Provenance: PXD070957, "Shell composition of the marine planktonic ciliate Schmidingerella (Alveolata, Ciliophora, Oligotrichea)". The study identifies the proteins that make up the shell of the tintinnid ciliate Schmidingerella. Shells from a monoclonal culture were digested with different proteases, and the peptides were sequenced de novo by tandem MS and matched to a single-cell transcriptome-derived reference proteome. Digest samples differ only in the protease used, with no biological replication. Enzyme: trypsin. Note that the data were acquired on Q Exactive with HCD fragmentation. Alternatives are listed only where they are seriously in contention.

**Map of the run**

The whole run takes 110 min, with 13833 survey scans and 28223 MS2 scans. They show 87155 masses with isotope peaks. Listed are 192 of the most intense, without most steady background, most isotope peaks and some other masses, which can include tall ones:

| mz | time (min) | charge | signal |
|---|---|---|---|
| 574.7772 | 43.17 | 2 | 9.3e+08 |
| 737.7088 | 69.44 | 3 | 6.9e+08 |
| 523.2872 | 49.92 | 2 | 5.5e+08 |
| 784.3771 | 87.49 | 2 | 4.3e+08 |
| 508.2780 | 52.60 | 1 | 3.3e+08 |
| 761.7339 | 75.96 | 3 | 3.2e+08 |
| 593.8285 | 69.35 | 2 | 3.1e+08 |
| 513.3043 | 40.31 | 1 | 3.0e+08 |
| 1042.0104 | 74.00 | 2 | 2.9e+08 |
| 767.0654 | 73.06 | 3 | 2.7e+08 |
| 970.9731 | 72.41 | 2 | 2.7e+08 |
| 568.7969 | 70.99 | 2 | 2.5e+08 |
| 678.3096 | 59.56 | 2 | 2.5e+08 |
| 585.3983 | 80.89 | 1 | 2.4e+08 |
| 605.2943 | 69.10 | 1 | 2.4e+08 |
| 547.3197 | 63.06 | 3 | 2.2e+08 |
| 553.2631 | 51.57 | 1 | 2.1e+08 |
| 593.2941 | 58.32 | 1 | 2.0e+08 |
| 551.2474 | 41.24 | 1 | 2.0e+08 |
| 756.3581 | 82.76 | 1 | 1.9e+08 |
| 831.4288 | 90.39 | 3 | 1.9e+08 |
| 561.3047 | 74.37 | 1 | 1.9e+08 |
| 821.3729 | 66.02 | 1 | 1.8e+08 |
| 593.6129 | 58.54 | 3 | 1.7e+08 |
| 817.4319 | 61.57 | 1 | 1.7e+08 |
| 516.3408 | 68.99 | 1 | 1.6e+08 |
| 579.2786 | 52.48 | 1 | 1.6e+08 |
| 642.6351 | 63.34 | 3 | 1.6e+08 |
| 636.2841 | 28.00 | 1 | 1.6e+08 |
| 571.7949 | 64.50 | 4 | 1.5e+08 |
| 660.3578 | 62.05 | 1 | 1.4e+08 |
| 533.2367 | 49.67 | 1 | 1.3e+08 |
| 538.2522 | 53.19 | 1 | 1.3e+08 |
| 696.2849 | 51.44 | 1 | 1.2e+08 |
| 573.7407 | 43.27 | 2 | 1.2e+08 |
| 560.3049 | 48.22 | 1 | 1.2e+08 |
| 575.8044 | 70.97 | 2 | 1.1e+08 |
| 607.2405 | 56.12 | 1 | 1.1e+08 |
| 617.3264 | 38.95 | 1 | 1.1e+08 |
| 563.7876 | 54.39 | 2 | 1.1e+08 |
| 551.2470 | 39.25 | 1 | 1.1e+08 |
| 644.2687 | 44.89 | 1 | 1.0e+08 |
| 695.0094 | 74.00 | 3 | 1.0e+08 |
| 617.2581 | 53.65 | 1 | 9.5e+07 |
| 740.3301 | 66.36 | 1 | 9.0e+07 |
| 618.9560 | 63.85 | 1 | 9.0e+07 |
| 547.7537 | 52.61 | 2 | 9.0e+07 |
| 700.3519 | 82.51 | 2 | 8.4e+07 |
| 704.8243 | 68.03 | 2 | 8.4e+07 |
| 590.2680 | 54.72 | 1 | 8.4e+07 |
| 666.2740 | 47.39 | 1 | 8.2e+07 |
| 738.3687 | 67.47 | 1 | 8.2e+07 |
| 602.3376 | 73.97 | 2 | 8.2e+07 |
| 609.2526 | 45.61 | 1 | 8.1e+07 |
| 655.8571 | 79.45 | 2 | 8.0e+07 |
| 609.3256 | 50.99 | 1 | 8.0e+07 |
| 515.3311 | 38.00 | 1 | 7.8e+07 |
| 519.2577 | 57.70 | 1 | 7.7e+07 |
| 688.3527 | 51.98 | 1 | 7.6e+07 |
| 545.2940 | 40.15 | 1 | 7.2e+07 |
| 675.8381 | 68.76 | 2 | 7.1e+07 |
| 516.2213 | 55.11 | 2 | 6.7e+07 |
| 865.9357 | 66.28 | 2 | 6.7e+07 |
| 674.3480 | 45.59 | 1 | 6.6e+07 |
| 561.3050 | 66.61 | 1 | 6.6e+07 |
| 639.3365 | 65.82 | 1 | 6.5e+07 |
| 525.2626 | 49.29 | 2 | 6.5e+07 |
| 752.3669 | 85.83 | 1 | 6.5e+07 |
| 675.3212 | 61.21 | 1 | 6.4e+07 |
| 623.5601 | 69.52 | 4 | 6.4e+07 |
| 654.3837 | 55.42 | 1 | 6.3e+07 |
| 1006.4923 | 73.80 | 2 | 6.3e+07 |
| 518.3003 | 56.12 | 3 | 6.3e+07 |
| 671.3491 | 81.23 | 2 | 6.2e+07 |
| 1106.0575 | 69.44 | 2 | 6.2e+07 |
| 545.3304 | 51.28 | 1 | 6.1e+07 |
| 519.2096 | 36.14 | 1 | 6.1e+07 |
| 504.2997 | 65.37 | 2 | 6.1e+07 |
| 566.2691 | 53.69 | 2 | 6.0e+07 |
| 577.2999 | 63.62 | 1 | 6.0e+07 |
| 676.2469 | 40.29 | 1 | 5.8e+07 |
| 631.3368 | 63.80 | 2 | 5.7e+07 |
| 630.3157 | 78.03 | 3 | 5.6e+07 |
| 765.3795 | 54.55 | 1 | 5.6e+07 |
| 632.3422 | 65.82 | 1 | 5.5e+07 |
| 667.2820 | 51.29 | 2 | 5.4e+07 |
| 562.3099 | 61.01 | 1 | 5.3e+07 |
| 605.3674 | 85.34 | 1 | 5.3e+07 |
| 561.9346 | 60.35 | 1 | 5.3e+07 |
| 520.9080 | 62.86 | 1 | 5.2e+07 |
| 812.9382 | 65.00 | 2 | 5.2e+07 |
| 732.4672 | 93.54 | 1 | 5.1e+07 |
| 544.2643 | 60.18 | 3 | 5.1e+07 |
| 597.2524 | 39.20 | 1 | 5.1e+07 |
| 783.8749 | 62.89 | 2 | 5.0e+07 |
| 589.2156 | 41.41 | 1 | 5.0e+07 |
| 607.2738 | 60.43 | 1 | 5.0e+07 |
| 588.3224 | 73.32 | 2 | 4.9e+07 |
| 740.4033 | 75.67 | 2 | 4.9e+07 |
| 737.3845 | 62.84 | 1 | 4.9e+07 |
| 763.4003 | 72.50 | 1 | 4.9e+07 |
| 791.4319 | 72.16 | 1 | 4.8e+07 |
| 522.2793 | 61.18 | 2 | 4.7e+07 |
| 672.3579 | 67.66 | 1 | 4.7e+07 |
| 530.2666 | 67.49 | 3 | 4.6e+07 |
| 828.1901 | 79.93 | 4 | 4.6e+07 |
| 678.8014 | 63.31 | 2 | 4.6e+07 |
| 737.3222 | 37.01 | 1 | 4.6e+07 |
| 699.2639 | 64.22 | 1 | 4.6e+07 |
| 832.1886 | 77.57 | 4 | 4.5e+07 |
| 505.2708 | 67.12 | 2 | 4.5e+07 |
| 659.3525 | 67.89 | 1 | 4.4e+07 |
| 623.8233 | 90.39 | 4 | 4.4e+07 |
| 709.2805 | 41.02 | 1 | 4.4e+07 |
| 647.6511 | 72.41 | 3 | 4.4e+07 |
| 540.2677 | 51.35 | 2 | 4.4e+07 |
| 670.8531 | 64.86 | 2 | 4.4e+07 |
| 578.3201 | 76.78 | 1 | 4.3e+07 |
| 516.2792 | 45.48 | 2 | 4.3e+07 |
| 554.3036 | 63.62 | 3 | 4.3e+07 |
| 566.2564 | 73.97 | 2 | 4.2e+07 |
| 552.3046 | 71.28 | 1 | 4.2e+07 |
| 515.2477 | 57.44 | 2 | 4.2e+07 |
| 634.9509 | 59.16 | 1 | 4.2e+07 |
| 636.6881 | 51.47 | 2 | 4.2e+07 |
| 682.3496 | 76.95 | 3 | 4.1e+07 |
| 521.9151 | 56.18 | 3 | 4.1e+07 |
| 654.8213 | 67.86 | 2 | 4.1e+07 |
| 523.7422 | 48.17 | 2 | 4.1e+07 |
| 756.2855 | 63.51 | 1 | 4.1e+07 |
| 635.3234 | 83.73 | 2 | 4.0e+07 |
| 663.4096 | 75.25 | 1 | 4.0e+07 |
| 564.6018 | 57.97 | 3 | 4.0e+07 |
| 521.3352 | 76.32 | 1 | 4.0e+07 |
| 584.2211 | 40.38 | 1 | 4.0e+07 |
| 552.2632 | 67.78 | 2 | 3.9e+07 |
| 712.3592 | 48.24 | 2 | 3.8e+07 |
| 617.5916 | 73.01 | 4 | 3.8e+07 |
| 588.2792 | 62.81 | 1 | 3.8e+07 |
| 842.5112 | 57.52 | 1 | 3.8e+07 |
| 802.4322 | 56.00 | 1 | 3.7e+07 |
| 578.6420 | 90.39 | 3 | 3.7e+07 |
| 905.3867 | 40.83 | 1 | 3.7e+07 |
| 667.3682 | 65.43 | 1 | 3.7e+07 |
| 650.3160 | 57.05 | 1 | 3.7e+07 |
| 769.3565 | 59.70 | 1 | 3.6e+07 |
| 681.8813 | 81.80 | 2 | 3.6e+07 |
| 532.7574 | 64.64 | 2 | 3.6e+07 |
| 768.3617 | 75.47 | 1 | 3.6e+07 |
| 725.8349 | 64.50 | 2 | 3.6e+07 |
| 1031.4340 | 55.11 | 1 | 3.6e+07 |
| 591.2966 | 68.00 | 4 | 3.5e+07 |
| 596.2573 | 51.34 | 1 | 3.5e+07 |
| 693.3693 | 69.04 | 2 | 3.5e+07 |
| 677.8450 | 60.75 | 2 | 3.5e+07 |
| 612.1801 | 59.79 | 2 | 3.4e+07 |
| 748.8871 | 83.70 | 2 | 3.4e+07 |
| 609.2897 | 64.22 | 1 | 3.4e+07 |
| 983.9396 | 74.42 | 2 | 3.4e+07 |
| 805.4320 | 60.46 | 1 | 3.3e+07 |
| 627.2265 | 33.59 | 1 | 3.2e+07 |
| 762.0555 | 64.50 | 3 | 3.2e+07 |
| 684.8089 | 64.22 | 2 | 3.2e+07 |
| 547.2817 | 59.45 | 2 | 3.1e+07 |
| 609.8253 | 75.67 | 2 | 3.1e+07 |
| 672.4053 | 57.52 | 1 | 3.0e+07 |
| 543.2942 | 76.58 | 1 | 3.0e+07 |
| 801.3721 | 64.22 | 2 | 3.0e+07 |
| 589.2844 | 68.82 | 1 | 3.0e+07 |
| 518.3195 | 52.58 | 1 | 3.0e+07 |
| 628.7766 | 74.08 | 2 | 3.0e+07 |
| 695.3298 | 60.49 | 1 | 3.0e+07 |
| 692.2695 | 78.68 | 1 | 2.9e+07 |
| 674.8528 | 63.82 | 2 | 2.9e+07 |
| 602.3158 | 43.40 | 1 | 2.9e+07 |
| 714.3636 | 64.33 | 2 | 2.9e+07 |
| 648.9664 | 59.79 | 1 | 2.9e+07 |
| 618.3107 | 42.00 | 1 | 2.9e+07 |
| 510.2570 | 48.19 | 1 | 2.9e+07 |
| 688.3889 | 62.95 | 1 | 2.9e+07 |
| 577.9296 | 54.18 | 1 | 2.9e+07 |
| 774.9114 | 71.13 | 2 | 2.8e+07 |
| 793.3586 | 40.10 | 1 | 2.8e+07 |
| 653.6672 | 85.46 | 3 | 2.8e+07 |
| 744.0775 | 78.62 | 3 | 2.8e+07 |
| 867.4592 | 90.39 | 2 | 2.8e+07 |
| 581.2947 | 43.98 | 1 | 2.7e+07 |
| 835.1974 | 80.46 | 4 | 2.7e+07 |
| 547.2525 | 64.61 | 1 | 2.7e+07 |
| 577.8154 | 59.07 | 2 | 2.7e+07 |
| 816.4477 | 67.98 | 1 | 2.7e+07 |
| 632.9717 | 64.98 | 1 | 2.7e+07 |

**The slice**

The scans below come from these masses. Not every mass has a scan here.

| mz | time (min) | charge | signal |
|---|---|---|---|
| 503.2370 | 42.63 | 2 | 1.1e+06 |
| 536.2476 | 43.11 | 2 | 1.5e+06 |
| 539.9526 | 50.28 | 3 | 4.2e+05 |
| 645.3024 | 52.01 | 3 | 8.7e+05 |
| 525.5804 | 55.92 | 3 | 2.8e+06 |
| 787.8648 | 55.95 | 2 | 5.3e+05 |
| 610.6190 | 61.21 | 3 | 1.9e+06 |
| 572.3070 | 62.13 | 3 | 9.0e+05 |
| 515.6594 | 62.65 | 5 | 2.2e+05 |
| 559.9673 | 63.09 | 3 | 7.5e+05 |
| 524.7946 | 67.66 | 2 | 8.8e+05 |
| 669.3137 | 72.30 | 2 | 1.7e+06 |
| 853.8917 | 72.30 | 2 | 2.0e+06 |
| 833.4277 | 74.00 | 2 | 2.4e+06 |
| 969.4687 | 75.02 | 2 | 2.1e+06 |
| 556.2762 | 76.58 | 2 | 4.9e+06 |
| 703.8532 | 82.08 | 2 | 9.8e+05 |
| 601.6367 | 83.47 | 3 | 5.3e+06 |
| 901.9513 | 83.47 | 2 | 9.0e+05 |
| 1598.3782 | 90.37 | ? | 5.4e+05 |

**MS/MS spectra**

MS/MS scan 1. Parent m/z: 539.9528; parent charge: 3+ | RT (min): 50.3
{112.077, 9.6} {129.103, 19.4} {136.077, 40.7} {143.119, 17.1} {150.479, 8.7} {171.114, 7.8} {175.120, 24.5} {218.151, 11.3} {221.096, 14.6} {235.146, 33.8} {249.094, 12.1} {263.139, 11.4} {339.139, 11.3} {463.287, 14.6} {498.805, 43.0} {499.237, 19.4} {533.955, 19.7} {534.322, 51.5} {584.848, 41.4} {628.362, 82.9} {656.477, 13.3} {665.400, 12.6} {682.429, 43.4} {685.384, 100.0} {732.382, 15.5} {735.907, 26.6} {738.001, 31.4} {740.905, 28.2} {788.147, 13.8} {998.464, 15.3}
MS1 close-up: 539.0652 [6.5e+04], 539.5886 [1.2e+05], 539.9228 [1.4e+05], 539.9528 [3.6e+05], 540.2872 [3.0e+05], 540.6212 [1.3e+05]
What it could be:
- M(ox)TNSTAASRPPVTLR [secure]
Fragment ions: y1+ 175.12; a2+ 221.10; b2+ 249.09; y8++ 463.29; y9++ 498.81; parent-H2O+++ 533.96; y10++ 534.32; y11++ 584.85; y12++ 628.36; y6-NH3+ 665.40; y6+ 682.43; y13++ 685.38; y14++ 735.91

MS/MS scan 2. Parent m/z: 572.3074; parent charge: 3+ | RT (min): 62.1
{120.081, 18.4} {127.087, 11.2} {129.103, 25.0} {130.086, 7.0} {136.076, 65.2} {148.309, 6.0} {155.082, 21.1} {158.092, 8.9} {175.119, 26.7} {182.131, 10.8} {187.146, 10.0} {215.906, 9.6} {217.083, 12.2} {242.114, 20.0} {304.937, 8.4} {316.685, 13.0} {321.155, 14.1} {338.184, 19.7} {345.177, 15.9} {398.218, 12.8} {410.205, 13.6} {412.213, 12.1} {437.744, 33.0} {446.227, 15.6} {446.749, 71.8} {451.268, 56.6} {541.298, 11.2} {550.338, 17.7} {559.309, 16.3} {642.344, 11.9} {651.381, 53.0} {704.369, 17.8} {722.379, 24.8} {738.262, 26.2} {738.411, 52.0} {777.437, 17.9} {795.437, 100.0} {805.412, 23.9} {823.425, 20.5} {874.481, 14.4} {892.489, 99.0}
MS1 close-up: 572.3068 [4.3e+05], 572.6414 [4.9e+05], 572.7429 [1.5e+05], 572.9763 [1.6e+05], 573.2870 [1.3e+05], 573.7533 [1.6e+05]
What it could be:
- TDKTIYTPGSTVLYR [secure]
Fragment ions: int PG-CO 127.09; immonium Y 136.08; int PG 155.08; y1-NH3+ 158.09; y1+ 175.12; b2+ 217.08; int PGS 242.11; y2-NH3+ 321.16; y2+ 338.18; b3+ 345.18; y7++ 398.22; b7++ 412.21; y8-H2O++ 437.74; b4+ 446.23; y8++ 446.75; y3+ 451.27; b5-H2O+ 541.30; y4+ 550.34; b5+ 559.31; y5+ 651.38; b6-H2O+ 704.37; b6+ 722.38; y6+ 738.41; y7-H2O+ 777.44; y7+ 795.44; b7-H2O+ 805.41; b7+ 823.43; y8-H2O+ 874.48; y8+ 892.49

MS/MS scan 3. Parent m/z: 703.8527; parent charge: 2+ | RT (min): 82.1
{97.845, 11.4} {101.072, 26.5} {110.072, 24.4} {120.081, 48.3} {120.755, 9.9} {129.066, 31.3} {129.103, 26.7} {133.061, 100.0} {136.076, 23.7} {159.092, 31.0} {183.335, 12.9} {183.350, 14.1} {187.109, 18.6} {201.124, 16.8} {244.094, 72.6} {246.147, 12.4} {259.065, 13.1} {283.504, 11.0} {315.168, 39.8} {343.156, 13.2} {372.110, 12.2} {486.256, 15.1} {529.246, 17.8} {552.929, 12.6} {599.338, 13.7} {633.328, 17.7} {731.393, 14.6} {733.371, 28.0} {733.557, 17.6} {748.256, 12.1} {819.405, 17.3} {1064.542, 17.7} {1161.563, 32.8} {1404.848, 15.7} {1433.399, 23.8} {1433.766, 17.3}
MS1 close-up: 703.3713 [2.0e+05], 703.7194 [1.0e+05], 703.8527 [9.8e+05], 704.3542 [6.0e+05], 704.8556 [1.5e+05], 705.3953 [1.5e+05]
What it could be:
- GADVWFKELDIN [secure]
Fragment ions: a2+ 101.07; immonium F 120.08; b2+ 129.07; y1+ 133.06; immonium W 159.09; b3+ 244.09; y2+ 246.15; a4+ 315.17; b4+ 343.16; int KELD 486.26; b5+ 529.25; y6+ 731.39; y8+ 1064.54; b10+ 1161.56

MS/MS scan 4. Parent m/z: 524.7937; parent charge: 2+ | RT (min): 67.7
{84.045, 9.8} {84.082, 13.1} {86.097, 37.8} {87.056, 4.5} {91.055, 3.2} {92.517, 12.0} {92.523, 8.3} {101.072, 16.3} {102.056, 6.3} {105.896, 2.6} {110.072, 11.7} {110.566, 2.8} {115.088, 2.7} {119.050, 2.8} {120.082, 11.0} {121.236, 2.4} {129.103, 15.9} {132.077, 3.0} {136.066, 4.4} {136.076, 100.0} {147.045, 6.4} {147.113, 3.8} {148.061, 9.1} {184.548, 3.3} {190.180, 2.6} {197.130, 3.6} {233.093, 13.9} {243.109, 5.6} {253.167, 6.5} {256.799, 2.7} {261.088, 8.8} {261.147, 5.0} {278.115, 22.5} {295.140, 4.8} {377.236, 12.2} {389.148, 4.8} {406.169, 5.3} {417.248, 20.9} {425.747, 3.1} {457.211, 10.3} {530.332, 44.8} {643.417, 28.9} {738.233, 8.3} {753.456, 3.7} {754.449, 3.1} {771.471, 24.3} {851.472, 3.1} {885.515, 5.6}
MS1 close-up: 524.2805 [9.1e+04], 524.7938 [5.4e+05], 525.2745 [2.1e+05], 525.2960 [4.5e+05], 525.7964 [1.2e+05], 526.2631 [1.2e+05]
What it could be:
- YNQLLRIE [uncertain]
- YNQILRIE [uncertain]
The I/L forms fit the peaks equally well.
Fragment ions (top candidate): immonium E-H2O 84.05; immonium L/I 86.10; immonium N 87.06; immonium Q 101.07; immonium E 102.06; immonium Y 136.08; y1+ 148.06; int NQ 243.11; b2-NH3+ 261.09; y2+ 261.15; b2+ 278.12; y6-H2O++ 377.24; b3-NH3+ 389.15; b3+ 406.17; y3+ 417.25; y4+ 530.33; y5+ 643.42; y6-H2O+ 753.46; y6-NH3+ 754.45; y6+ 771.47; y7+ 885.52

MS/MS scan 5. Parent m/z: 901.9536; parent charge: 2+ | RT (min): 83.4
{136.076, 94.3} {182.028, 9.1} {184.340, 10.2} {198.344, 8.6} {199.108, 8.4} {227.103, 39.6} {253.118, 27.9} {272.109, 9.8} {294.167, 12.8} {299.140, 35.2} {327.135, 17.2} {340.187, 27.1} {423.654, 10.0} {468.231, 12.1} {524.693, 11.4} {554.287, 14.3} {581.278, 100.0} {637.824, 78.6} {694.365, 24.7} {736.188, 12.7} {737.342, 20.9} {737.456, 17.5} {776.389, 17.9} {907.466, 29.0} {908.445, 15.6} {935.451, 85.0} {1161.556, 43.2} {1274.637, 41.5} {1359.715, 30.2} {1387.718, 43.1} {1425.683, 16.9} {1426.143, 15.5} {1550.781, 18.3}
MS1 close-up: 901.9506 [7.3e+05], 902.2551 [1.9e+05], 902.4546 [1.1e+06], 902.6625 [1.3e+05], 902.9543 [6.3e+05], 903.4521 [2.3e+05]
What it could be:
- RHPYFYAPELLYYA [secure]
Fragment ions: immonium Y 136.08; int PE-CO 199.11; int PE 227.10; y2+ 253.12; b2+ 294.17; int YY-CO 299.14; int YY 327.14; int PEL 340.19; b7++ 468.23; b4+ 554.29; b9++ 581.28; b10++ 637.82; b11++ 694.37; a7+ 907.47; b7+ 935.45; b9+ 1161.56; b10+ 1274.64; b11+ 1387.72; b12+ 1550.78

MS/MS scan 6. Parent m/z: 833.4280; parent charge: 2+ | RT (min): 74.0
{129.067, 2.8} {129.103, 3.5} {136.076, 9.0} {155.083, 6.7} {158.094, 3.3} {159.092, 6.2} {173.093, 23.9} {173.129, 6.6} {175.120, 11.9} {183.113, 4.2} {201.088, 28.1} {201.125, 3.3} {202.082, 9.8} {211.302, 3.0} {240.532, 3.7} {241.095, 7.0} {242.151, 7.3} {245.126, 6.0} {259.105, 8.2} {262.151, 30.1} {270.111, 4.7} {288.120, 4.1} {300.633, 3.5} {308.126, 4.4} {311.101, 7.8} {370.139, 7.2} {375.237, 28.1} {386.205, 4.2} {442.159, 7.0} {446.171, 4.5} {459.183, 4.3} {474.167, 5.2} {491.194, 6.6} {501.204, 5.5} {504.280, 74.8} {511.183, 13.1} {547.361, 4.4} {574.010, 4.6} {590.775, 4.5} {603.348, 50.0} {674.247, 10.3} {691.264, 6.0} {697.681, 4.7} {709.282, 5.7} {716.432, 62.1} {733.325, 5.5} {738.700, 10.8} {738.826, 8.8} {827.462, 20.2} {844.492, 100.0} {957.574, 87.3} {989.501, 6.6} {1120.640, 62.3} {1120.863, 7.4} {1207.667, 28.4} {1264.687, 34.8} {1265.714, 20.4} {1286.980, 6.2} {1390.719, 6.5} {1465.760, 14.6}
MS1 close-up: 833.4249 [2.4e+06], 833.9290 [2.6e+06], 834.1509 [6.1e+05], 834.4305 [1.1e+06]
What it could be:
- AESNGSYLQLVEISR [secure]
Fragment ions: immonium Y 136.08; y1-NH3+ 158.09; a2+ 173.09; int IS-CO 173.13; y1+ 175.12; int IS-H2O 183.11; b2+ 201.09; int IS 201.13; int SN 202.08; int SNG-H2O 241.10; int LQ 242.15; y2-NH3+ 245.13; int SNG 259.11; y2+ 262.15; b3-H2O+ 270.11; b3+ 288.12; int GSY 308.13; y3+ 375.24; b5-NH3+ 442.16; b5+ 459.18; y4+ 504.28; y5+ 603.35; b7-H2O+ 691.26; b7+ 709.28; y6+ 716.43; y7-NH3+ 827.46; y7+ 844.49; y8+ 957.57; y9+ 1120.64; y10+ 1207.67; y11+ 1264.69; y13+ 1465.76

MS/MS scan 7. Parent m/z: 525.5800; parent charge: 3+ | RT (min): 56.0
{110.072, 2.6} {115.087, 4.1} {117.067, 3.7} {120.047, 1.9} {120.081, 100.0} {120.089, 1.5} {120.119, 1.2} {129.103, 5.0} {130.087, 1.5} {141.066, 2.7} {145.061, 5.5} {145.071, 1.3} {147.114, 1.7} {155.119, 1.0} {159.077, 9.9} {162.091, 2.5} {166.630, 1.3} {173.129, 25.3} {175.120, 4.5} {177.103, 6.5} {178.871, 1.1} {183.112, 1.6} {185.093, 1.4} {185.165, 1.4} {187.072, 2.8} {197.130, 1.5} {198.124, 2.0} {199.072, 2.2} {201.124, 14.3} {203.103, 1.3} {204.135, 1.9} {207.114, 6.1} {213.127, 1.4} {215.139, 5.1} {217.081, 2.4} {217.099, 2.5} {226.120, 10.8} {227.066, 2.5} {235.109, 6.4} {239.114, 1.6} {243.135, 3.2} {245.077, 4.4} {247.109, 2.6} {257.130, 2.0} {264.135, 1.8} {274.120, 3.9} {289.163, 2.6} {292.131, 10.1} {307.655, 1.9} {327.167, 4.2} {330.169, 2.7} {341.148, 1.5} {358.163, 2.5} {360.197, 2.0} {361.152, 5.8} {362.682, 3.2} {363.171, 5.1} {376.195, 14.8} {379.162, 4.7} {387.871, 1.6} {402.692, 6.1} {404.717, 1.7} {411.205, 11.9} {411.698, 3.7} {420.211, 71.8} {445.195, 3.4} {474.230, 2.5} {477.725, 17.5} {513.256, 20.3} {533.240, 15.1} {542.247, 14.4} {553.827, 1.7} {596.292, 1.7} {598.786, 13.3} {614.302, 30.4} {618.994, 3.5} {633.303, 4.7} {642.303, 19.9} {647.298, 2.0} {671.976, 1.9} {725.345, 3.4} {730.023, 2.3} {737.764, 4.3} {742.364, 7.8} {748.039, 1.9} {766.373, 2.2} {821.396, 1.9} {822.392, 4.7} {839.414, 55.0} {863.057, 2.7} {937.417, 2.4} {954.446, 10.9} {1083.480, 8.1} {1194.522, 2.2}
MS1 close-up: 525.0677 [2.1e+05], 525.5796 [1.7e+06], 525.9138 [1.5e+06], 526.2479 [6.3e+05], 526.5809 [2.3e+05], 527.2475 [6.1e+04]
What it could be:
- SGFSLEDPQTHSNR [secure]
Fragment ions: immonium H 110.07; a2+ 117.07; immonium F 120.08; b2+ 145.06; int SL-CO 173.13; y1+ 175.12; int SL-H2O 183.11; int PQ-CO 198.12; int SL 201.12; int FS-CO 207.11; int LE-CO 215.14; int ED-CO 217.08; int FS-H2O 217.10; int PQ 226.12; int ED-H2O 227.07; int FS 235.11; int TH 239.11; int LE 243.14; int ED 245.08; y4++ 257.13; a3+ 264.14; b3-H2O+ 274.12; y2+ 289.16; b3+ 292.13; y5++ 307.66; int PQT 327.17; int SLE 330.17; int DPQ 341.15; int LED 358.16; b4-H2O+ 361.15; y6-H2O++ 362.68; y6-NH3++ 363.17; y3+ 376.20; b4+ 379.16; y7-H2O++ 411.21; y7-NH3++ 411.70; y7++ 420.21; int SLED 445.20; b5-H2O+ 474.23; y8++ 477.73; y4+ 513.26; y9-H2O++ 533.24; y9++ 542.25; y5-H2O+ 596.29; y10++ 598.79; y5+ 614.30; y11-H2O++ 633.30; y11++ 642.30; y6-NH3+ 725.35; y6+ 742.36; y7-H2O+ 821.40; y7-NH3+ 822.39; y7+ 839.41; y8-NH3+ 937.42; y8+ 954.45; y9+ 1083.48

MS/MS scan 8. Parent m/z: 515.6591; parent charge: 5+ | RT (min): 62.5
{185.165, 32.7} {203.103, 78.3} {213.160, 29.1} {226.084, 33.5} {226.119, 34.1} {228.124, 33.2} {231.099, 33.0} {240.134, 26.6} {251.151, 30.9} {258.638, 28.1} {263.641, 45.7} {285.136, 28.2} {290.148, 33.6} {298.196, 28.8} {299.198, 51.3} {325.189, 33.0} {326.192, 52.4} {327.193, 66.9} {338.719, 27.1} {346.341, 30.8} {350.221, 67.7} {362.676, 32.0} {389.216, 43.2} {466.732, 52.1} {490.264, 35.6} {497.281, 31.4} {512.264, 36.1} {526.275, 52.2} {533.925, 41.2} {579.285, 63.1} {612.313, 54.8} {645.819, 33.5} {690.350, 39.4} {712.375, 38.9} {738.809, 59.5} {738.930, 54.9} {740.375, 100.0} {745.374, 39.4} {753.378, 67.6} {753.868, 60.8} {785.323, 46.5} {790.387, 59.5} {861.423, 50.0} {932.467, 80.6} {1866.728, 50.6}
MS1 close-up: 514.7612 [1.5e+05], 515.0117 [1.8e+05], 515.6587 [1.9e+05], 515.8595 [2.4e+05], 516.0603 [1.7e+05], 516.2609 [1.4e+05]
What it could be:
- VLHFDQVTENTTEKAATYHVDR [secure]
Fragment ions: a2+ 185.17; int TT 203.10; b2+ 213.16; int TE 231.10; int LH 251.15; y4++ 263.64; int HF 285.14; y2+ 290.15; b3+ 350.22; y3+ 389.22; y8++ 466.73; b4+ 497.28; y4+ 526.28; y15+++ 579.29; b5+ 612.31; y11++ 645.82; a6+ 712.38; b6+ 740.38; y13++ 753.38; y6+ 790.39; y7+ 861.42; y8+ 932.47

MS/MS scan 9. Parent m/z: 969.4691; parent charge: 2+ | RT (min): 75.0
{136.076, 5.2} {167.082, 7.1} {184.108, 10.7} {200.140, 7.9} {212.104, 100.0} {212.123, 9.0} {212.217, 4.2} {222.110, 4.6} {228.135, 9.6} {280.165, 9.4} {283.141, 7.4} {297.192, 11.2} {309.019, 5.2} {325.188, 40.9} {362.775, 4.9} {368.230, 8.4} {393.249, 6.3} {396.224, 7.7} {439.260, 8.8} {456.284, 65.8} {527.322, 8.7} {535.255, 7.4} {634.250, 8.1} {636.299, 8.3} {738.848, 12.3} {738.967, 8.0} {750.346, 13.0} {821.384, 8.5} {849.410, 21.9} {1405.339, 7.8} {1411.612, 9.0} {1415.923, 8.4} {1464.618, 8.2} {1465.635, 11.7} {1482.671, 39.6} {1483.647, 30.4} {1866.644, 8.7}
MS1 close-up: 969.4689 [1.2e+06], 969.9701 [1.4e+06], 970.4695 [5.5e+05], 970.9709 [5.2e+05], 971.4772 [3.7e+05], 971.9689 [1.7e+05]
What it could be:
- YGKDATNVGDEGGFAPNIL [probable]
Fragment ions: immonium Y 136.08; int APN 283.14; int PNI 325.19; int APNI 396.22; y4-NH3+ 439.26; y4+ 456.28; y5+ 527.32; b5+ 535.26; b6+ 636.30; b7+ 750.35; b8+ 849.41; b14+ 1411.61; b15-NH3+ 1465.64; b15+ 1482.67

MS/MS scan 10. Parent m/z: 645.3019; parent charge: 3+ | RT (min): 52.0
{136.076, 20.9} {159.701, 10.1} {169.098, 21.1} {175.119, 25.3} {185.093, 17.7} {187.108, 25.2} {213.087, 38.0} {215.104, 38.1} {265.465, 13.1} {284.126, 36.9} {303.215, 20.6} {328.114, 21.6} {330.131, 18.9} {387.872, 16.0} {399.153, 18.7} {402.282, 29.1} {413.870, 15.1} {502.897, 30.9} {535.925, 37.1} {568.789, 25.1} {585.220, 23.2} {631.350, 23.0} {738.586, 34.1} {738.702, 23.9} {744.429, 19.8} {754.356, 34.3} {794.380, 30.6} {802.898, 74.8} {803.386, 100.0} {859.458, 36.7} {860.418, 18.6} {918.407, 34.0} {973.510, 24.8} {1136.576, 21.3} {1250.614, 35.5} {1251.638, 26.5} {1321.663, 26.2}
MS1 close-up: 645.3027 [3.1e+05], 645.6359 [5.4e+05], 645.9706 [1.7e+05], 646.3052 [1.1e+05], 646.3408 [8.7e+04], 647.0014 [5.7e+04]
What it could be:
- VDDPDAANYNDINDVKR [secure]
Fragment ions: immonium Y 136.08; y1+ 175.12; int DP-CO 185.09; a2+ 187.11; int DP 213.09; b2+ 215.10; int PDA 284.13; y2+ 303.22; int DDP 328.11; b3+ 330.13; int DPDA 399.15; y3+ 402.28; y9++ 568.79; y5+ 631.35; y6+ 744.43; y13++ 754.36; y14-NH3++ 794.38; y14++ 802.90; y7+ 859.46; y8+ 973.51; y9+ 1136.58; y10+ 1250.61; y11+ 1321.66

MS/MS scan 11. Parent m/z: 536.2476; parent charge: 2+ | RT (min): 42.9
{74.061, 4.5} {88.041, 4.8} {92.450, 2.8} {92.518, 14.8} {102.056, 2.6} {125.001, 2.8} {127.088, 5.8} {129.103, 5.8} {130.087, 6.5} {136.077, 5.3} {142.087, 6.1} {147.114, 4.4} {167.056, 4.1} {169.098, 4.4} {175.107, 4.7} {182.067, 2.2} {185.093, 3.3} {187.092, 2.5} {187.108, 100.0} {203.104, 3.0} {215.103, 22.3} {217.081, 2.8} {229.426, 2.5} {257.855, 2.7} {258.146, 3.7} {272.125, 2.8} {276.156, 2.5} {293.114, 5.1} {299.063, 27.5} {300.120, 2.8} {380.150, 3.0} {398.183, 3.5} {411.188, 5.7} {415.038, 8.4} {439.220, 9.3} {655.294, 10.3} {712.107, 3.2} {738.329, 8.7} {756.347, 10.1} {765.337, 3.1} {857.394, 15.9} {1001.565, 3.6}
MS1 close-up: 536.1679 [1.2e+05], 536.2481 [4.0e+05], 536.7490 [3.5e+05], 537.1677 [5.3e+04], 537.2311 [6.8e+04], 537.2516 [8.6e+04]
What it could be:
- DVTTSEYEK [secure]
Fragment ions: immonium T 74.06; a1+ 88.04; immonium E 102.06; y1-H2O+ 129.10; y1-NH3+ 130.09; immonium Y 136.08; y1+ 147.11; int TT-CO 175.11; int TT-H2O 185.09; a2+ 187.11; int TT 203.10; b2+ 215.10; int SE 217.08; y2-H2O+ 258.15; y2+ 276.16; int EY 293.11; y3+ 439.22; y5+ 655.29; y6-H2O+ 738.33; y6+ 756.35; y7+ 857.39

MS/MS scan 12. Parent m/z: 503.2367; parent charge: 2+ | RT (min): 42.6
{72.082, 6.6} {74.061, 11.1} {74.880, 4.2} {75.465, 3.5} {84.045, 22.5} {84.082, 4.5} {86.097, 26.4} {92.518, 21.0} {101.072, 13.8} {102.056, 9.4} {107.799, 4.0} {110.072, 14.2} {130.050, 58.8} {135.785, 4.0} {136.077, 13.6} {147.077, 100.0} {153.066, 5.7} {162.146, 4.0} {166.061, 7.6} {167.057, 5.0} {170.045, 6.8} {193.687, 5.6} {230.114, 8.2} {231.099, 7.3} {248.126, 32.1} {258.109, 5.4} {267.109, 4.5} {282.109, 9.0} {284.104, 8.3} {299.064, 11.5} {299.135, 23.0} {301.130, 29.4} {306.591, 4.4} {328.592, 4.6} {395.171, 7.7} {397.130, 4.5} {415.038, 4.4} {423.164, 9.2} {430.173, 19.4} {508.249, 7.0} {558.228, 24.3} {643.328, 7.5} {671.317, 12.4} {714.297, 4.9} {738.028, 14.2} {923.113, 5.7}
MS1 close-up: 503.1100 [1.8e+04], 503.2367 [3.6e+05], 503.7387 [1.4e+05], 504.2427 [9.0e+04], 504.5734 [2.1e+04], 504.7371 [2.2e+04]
What it could be:
- YHEQLSTQ [secure]
Fragment ions: immonium T 74.06; immonium E-H2O 84.05; immonium L/I 86.10; immonium Q 101.07; immonium E 102.06; immonium H 110.07; y1-NH3+ 130.05; immonium Y 136.08; y1+ 147.08; y2-H2O+ 230.11; y2-NH3+ 231.10; y2+ 248.13; int EQ 258.11; int HE 267.11; b2+ 301.13; int HEQ 395.17; b3+ 430.17; b4+ 558.23; b5+ 671.32

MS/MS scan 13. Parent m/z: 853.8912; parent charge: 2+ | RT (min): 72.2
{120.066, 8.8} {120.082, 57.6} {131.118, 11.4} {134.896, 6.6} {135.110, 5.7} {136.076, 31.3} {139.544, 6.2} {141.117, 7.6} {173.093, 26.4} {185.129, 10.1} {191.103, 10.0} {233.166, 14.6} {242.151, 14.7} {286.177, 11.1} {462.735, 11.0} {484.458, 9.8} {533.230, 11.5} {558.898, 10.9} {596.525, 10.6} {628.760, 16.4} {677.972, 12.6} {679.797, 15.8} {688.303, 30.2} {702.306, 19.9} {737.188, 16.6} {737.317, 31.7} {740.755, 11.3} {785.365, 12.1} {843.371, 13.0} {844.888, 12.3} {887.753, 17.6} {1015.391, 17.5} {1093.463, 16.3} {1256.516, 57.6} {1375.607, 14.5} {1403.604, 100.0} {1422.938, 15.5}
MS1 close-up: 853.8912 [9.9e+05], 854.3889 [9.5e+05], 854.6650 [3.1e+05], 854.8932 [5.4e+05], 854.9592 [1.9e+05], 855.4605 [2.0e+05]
What it could be:
- LQEGYDHSYYFIAT [secure]
Fragment ions: y1+ 120.07; immonium F 120.08; immonium Y 136.08; y2-H2O+ 173.09; int IA 185.13; y2+ 191.10; b2+ 242.15; y3-H2O+ 286.18; b10++ 628.76; b6-H2O+ 688.30; b11++ 702.31; b13-H2O++ 785.37; b7+ 843.37; parent-H2O++ 844.89; b9+ 1093.46; b10+ 1256.52; a11+ 1375.61; b11+ 1403.60

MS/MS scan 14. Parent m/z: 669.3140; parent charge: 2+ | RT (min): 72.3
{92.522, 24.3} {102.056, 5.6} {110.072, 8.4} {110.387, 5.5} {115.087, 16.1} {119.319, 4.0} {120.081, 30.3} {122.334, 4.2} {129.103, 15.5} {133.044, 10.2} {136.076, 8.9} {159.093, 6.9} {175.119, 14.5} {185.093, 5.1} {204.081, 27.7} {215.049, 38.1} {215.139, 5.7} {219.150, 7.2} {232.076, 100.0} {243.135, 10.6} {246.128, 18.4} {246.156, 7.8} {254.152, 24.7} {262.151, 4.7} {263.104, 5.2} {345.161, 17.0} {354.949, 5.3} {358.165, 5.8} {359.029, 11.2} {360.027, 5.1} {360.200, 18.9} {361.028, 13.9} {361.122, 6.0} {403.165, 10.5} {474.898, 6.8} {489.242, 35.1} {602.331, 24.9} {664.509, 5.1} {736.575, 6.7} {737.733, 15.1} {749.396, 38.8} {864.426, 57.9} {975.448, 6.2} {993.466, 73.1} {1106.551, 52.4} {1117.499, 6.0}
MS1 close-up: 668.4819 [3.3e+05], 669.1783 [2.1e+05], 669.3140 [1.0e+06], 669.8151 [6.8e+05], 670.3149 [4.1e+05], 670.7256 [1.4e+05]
What it could be:
- AC(cam)LEDFIENAR [secure]
Fragment ions: immonium E 102.06; immonium F 120.08; immonium C(cam) 133.04; y1+ 175.12; a2+ 204.08; int LE-CO 215.14; b2+ 232.08; int LE 243.14; y2+ 246.16; int DF 263.10; b3+ 345.16; int LED 358.17; y3+ 360.20; int C(cam)LE 403.17; y4+ 489.24; y5+ 602.33; y6+ 749.40; y7+ 864.43; y8-H2O+ 975.45; y8+ 993.47; y9+ 1106.55

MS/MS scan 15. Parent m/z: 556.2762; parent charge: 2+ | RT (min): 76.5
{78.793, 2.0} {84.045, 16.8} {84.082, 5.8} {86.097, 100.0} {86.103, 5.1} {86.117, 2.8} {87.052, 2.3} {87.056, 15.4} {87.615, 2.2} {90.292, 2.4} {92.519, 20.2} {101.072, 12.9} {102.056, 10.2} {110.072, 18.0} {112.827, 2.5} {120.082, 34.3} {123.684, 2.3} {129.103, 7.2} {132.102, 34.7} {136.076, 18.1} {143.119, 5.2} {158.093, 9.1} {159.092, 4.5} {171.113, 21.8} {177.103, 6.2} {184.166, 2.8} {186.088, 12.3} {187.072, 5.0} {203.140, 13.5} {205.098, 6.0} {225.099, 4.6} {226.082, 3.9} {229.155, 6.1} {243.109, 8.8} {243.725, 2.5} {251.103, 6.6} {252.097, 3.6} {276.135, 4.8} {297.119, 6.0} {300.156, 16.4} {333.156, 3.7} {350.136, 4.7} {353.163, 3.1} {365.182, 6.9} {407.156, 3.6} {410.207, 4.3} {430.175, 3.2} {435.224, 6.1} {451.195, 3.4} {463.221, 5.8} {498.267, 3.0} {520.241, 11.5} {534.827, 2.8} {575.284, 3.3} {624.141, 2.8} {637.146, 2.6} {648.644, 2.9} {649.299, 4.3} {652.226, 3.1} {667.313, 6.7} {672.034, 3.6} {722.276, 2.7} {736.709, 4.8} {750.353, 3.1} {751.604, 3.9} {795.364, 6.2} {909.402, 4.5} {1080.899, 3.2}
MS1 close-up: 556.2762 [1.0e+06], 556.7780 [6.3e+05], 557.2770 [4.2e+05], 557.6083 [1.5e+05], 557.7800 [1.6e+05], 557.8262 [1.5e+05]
What it could be:
- LGEYGFQNAL [uncertain]
- LGEYGFQNAI [uncertain]
The I/L forms fit the peaks equally well.
Fragment ions (top candidate): immonium E-H2O 84.05; immonium L/I 86.10; immonium N 87.06; immonium Q 101.07; immonium E 102.06; immonium F 120.08; y1+ 132.10; immonium Y 136.08; a2+ 143.12; int NA-CO 158.09; b2+ 171.11; int GF-CO 177.10; int NA 186.09; int GE 187.07; y2+ 203.14; int GF 205.10; int QN 243.11; int FQ 276.14; b3+ 300.16; int GFQ 333.16; int GEY 350.14; int GEYG 407.16; a4+ 435.22; b4+ 463.22; b5+ 520.24; y5-NH3+ 575.28; b6-H2O+ 649.30; b6+ 667.31; b7+ 795.36; b8+ 909.40

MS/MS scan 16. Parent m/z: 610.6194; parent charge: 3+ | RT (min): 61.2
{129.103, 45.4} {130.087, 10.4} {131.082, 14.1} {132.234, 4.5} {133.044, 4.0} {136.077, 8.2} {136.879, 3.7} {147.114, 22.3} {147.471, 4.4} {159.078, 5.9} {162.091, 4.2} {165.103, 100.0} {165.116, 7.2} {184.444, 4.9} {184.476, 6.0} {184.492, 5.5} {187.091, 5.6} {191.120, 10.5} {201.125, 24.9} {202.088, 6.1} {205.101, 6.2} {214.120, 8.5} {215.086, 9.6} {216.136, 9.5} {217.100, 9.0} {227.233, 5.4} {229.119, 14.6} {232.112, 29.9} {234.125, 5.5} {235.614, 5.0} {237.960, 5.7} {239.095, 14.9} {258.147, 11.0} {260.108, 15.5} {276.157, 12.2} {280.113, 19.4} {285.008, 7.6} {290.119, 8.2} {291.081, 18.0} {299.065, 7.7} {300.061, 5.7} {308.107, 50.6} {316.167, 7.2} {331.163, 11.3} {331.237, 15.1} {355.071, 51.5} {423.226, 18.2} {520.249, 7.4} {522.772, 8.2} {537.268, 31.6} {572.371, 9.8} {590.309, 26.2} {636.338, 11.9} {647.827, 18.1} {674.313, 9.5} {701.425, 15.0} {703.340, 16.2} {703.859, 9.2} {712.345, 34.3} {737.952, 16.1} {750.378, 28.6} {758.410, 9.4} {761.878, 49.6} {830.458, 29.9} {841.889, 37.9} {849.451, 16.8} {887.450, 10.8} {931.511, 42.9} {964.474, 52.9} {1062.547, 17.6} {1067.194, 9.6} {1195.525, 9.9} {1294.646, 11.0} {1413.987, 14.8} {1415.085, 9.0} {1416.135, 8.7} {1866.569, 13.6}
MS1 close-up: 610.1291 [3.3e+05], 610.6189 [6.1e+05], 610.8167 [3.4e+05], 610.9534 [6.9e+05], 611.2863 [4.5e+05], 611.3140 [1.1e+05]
What it could be:
- FC(cam)VEDSKDVNVNFEK [secure]
Fragment ions: y1-H2O+ 129.10; y1-NH3+ 130.09; immonium C(cam) 133.04; y1+ 147.11; y2-H2O+ 258.15; y2+ 276.16; a2+ 280.11; b2+ 308.11; int DSK 331.16; y3+ 423.23; y4-NH3+ 520.25; y4+ 537.27; y10++ 590.31; y5+ 636.34; y11++ 647.83; y12-H2O++ 703.34; y12++ 712.35; y6+ 750.38; y13++ 761.88; y14++ 841.89; y7+ 849.45; y8+ 964.47; y11+ 1294.65

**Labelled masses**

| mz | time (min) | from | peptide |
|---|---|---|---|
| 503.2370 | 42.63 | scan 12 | YHEQLSTQ |
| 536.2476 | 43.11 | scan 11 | DVTTSEYEK |
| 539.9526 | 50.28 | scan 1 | M(ox)TNSTAASRPPVTLR |
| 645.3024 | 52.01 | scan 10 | VDDPDAANYNDINDVKR |
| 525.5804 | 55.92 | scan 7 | SGFSLEDPQTHSNR |
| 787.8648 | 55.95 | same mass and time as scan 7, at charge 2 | SGFSLEDPQTHSNR |
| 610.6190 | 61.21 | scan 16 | FC(cam)VEDSKDVNVNFEK |
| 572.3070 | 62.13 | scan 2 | TDKTIYTPGSTVLYR |
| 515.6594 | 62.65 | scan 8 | VLHFDQVTENTTEKAATYHVDR |
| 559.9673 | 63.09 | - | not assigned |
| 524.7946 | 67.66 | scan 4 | YNQLLRIE (I or L uncertain) |
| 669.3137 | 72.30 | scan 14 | AC(cam)LEDFIENAR |
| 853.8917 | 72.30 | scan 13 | LQEGYDHSYYFIAT |
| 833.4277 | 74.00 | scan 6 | AESNGSYLQLVEISR |
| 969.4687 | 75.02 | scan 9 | YGKDATNVGDEGGFAPNIL |
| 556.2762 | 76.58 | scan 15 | LGEYGFQNAL (I or L uncertain) |
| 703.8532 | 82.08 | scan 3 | GADVWFKELDIN |
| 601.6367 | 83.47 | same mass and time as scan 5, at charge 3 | RHPYFYAPELLYYA |
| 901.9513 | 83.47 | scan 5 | RHPYFYAPELLYYA |
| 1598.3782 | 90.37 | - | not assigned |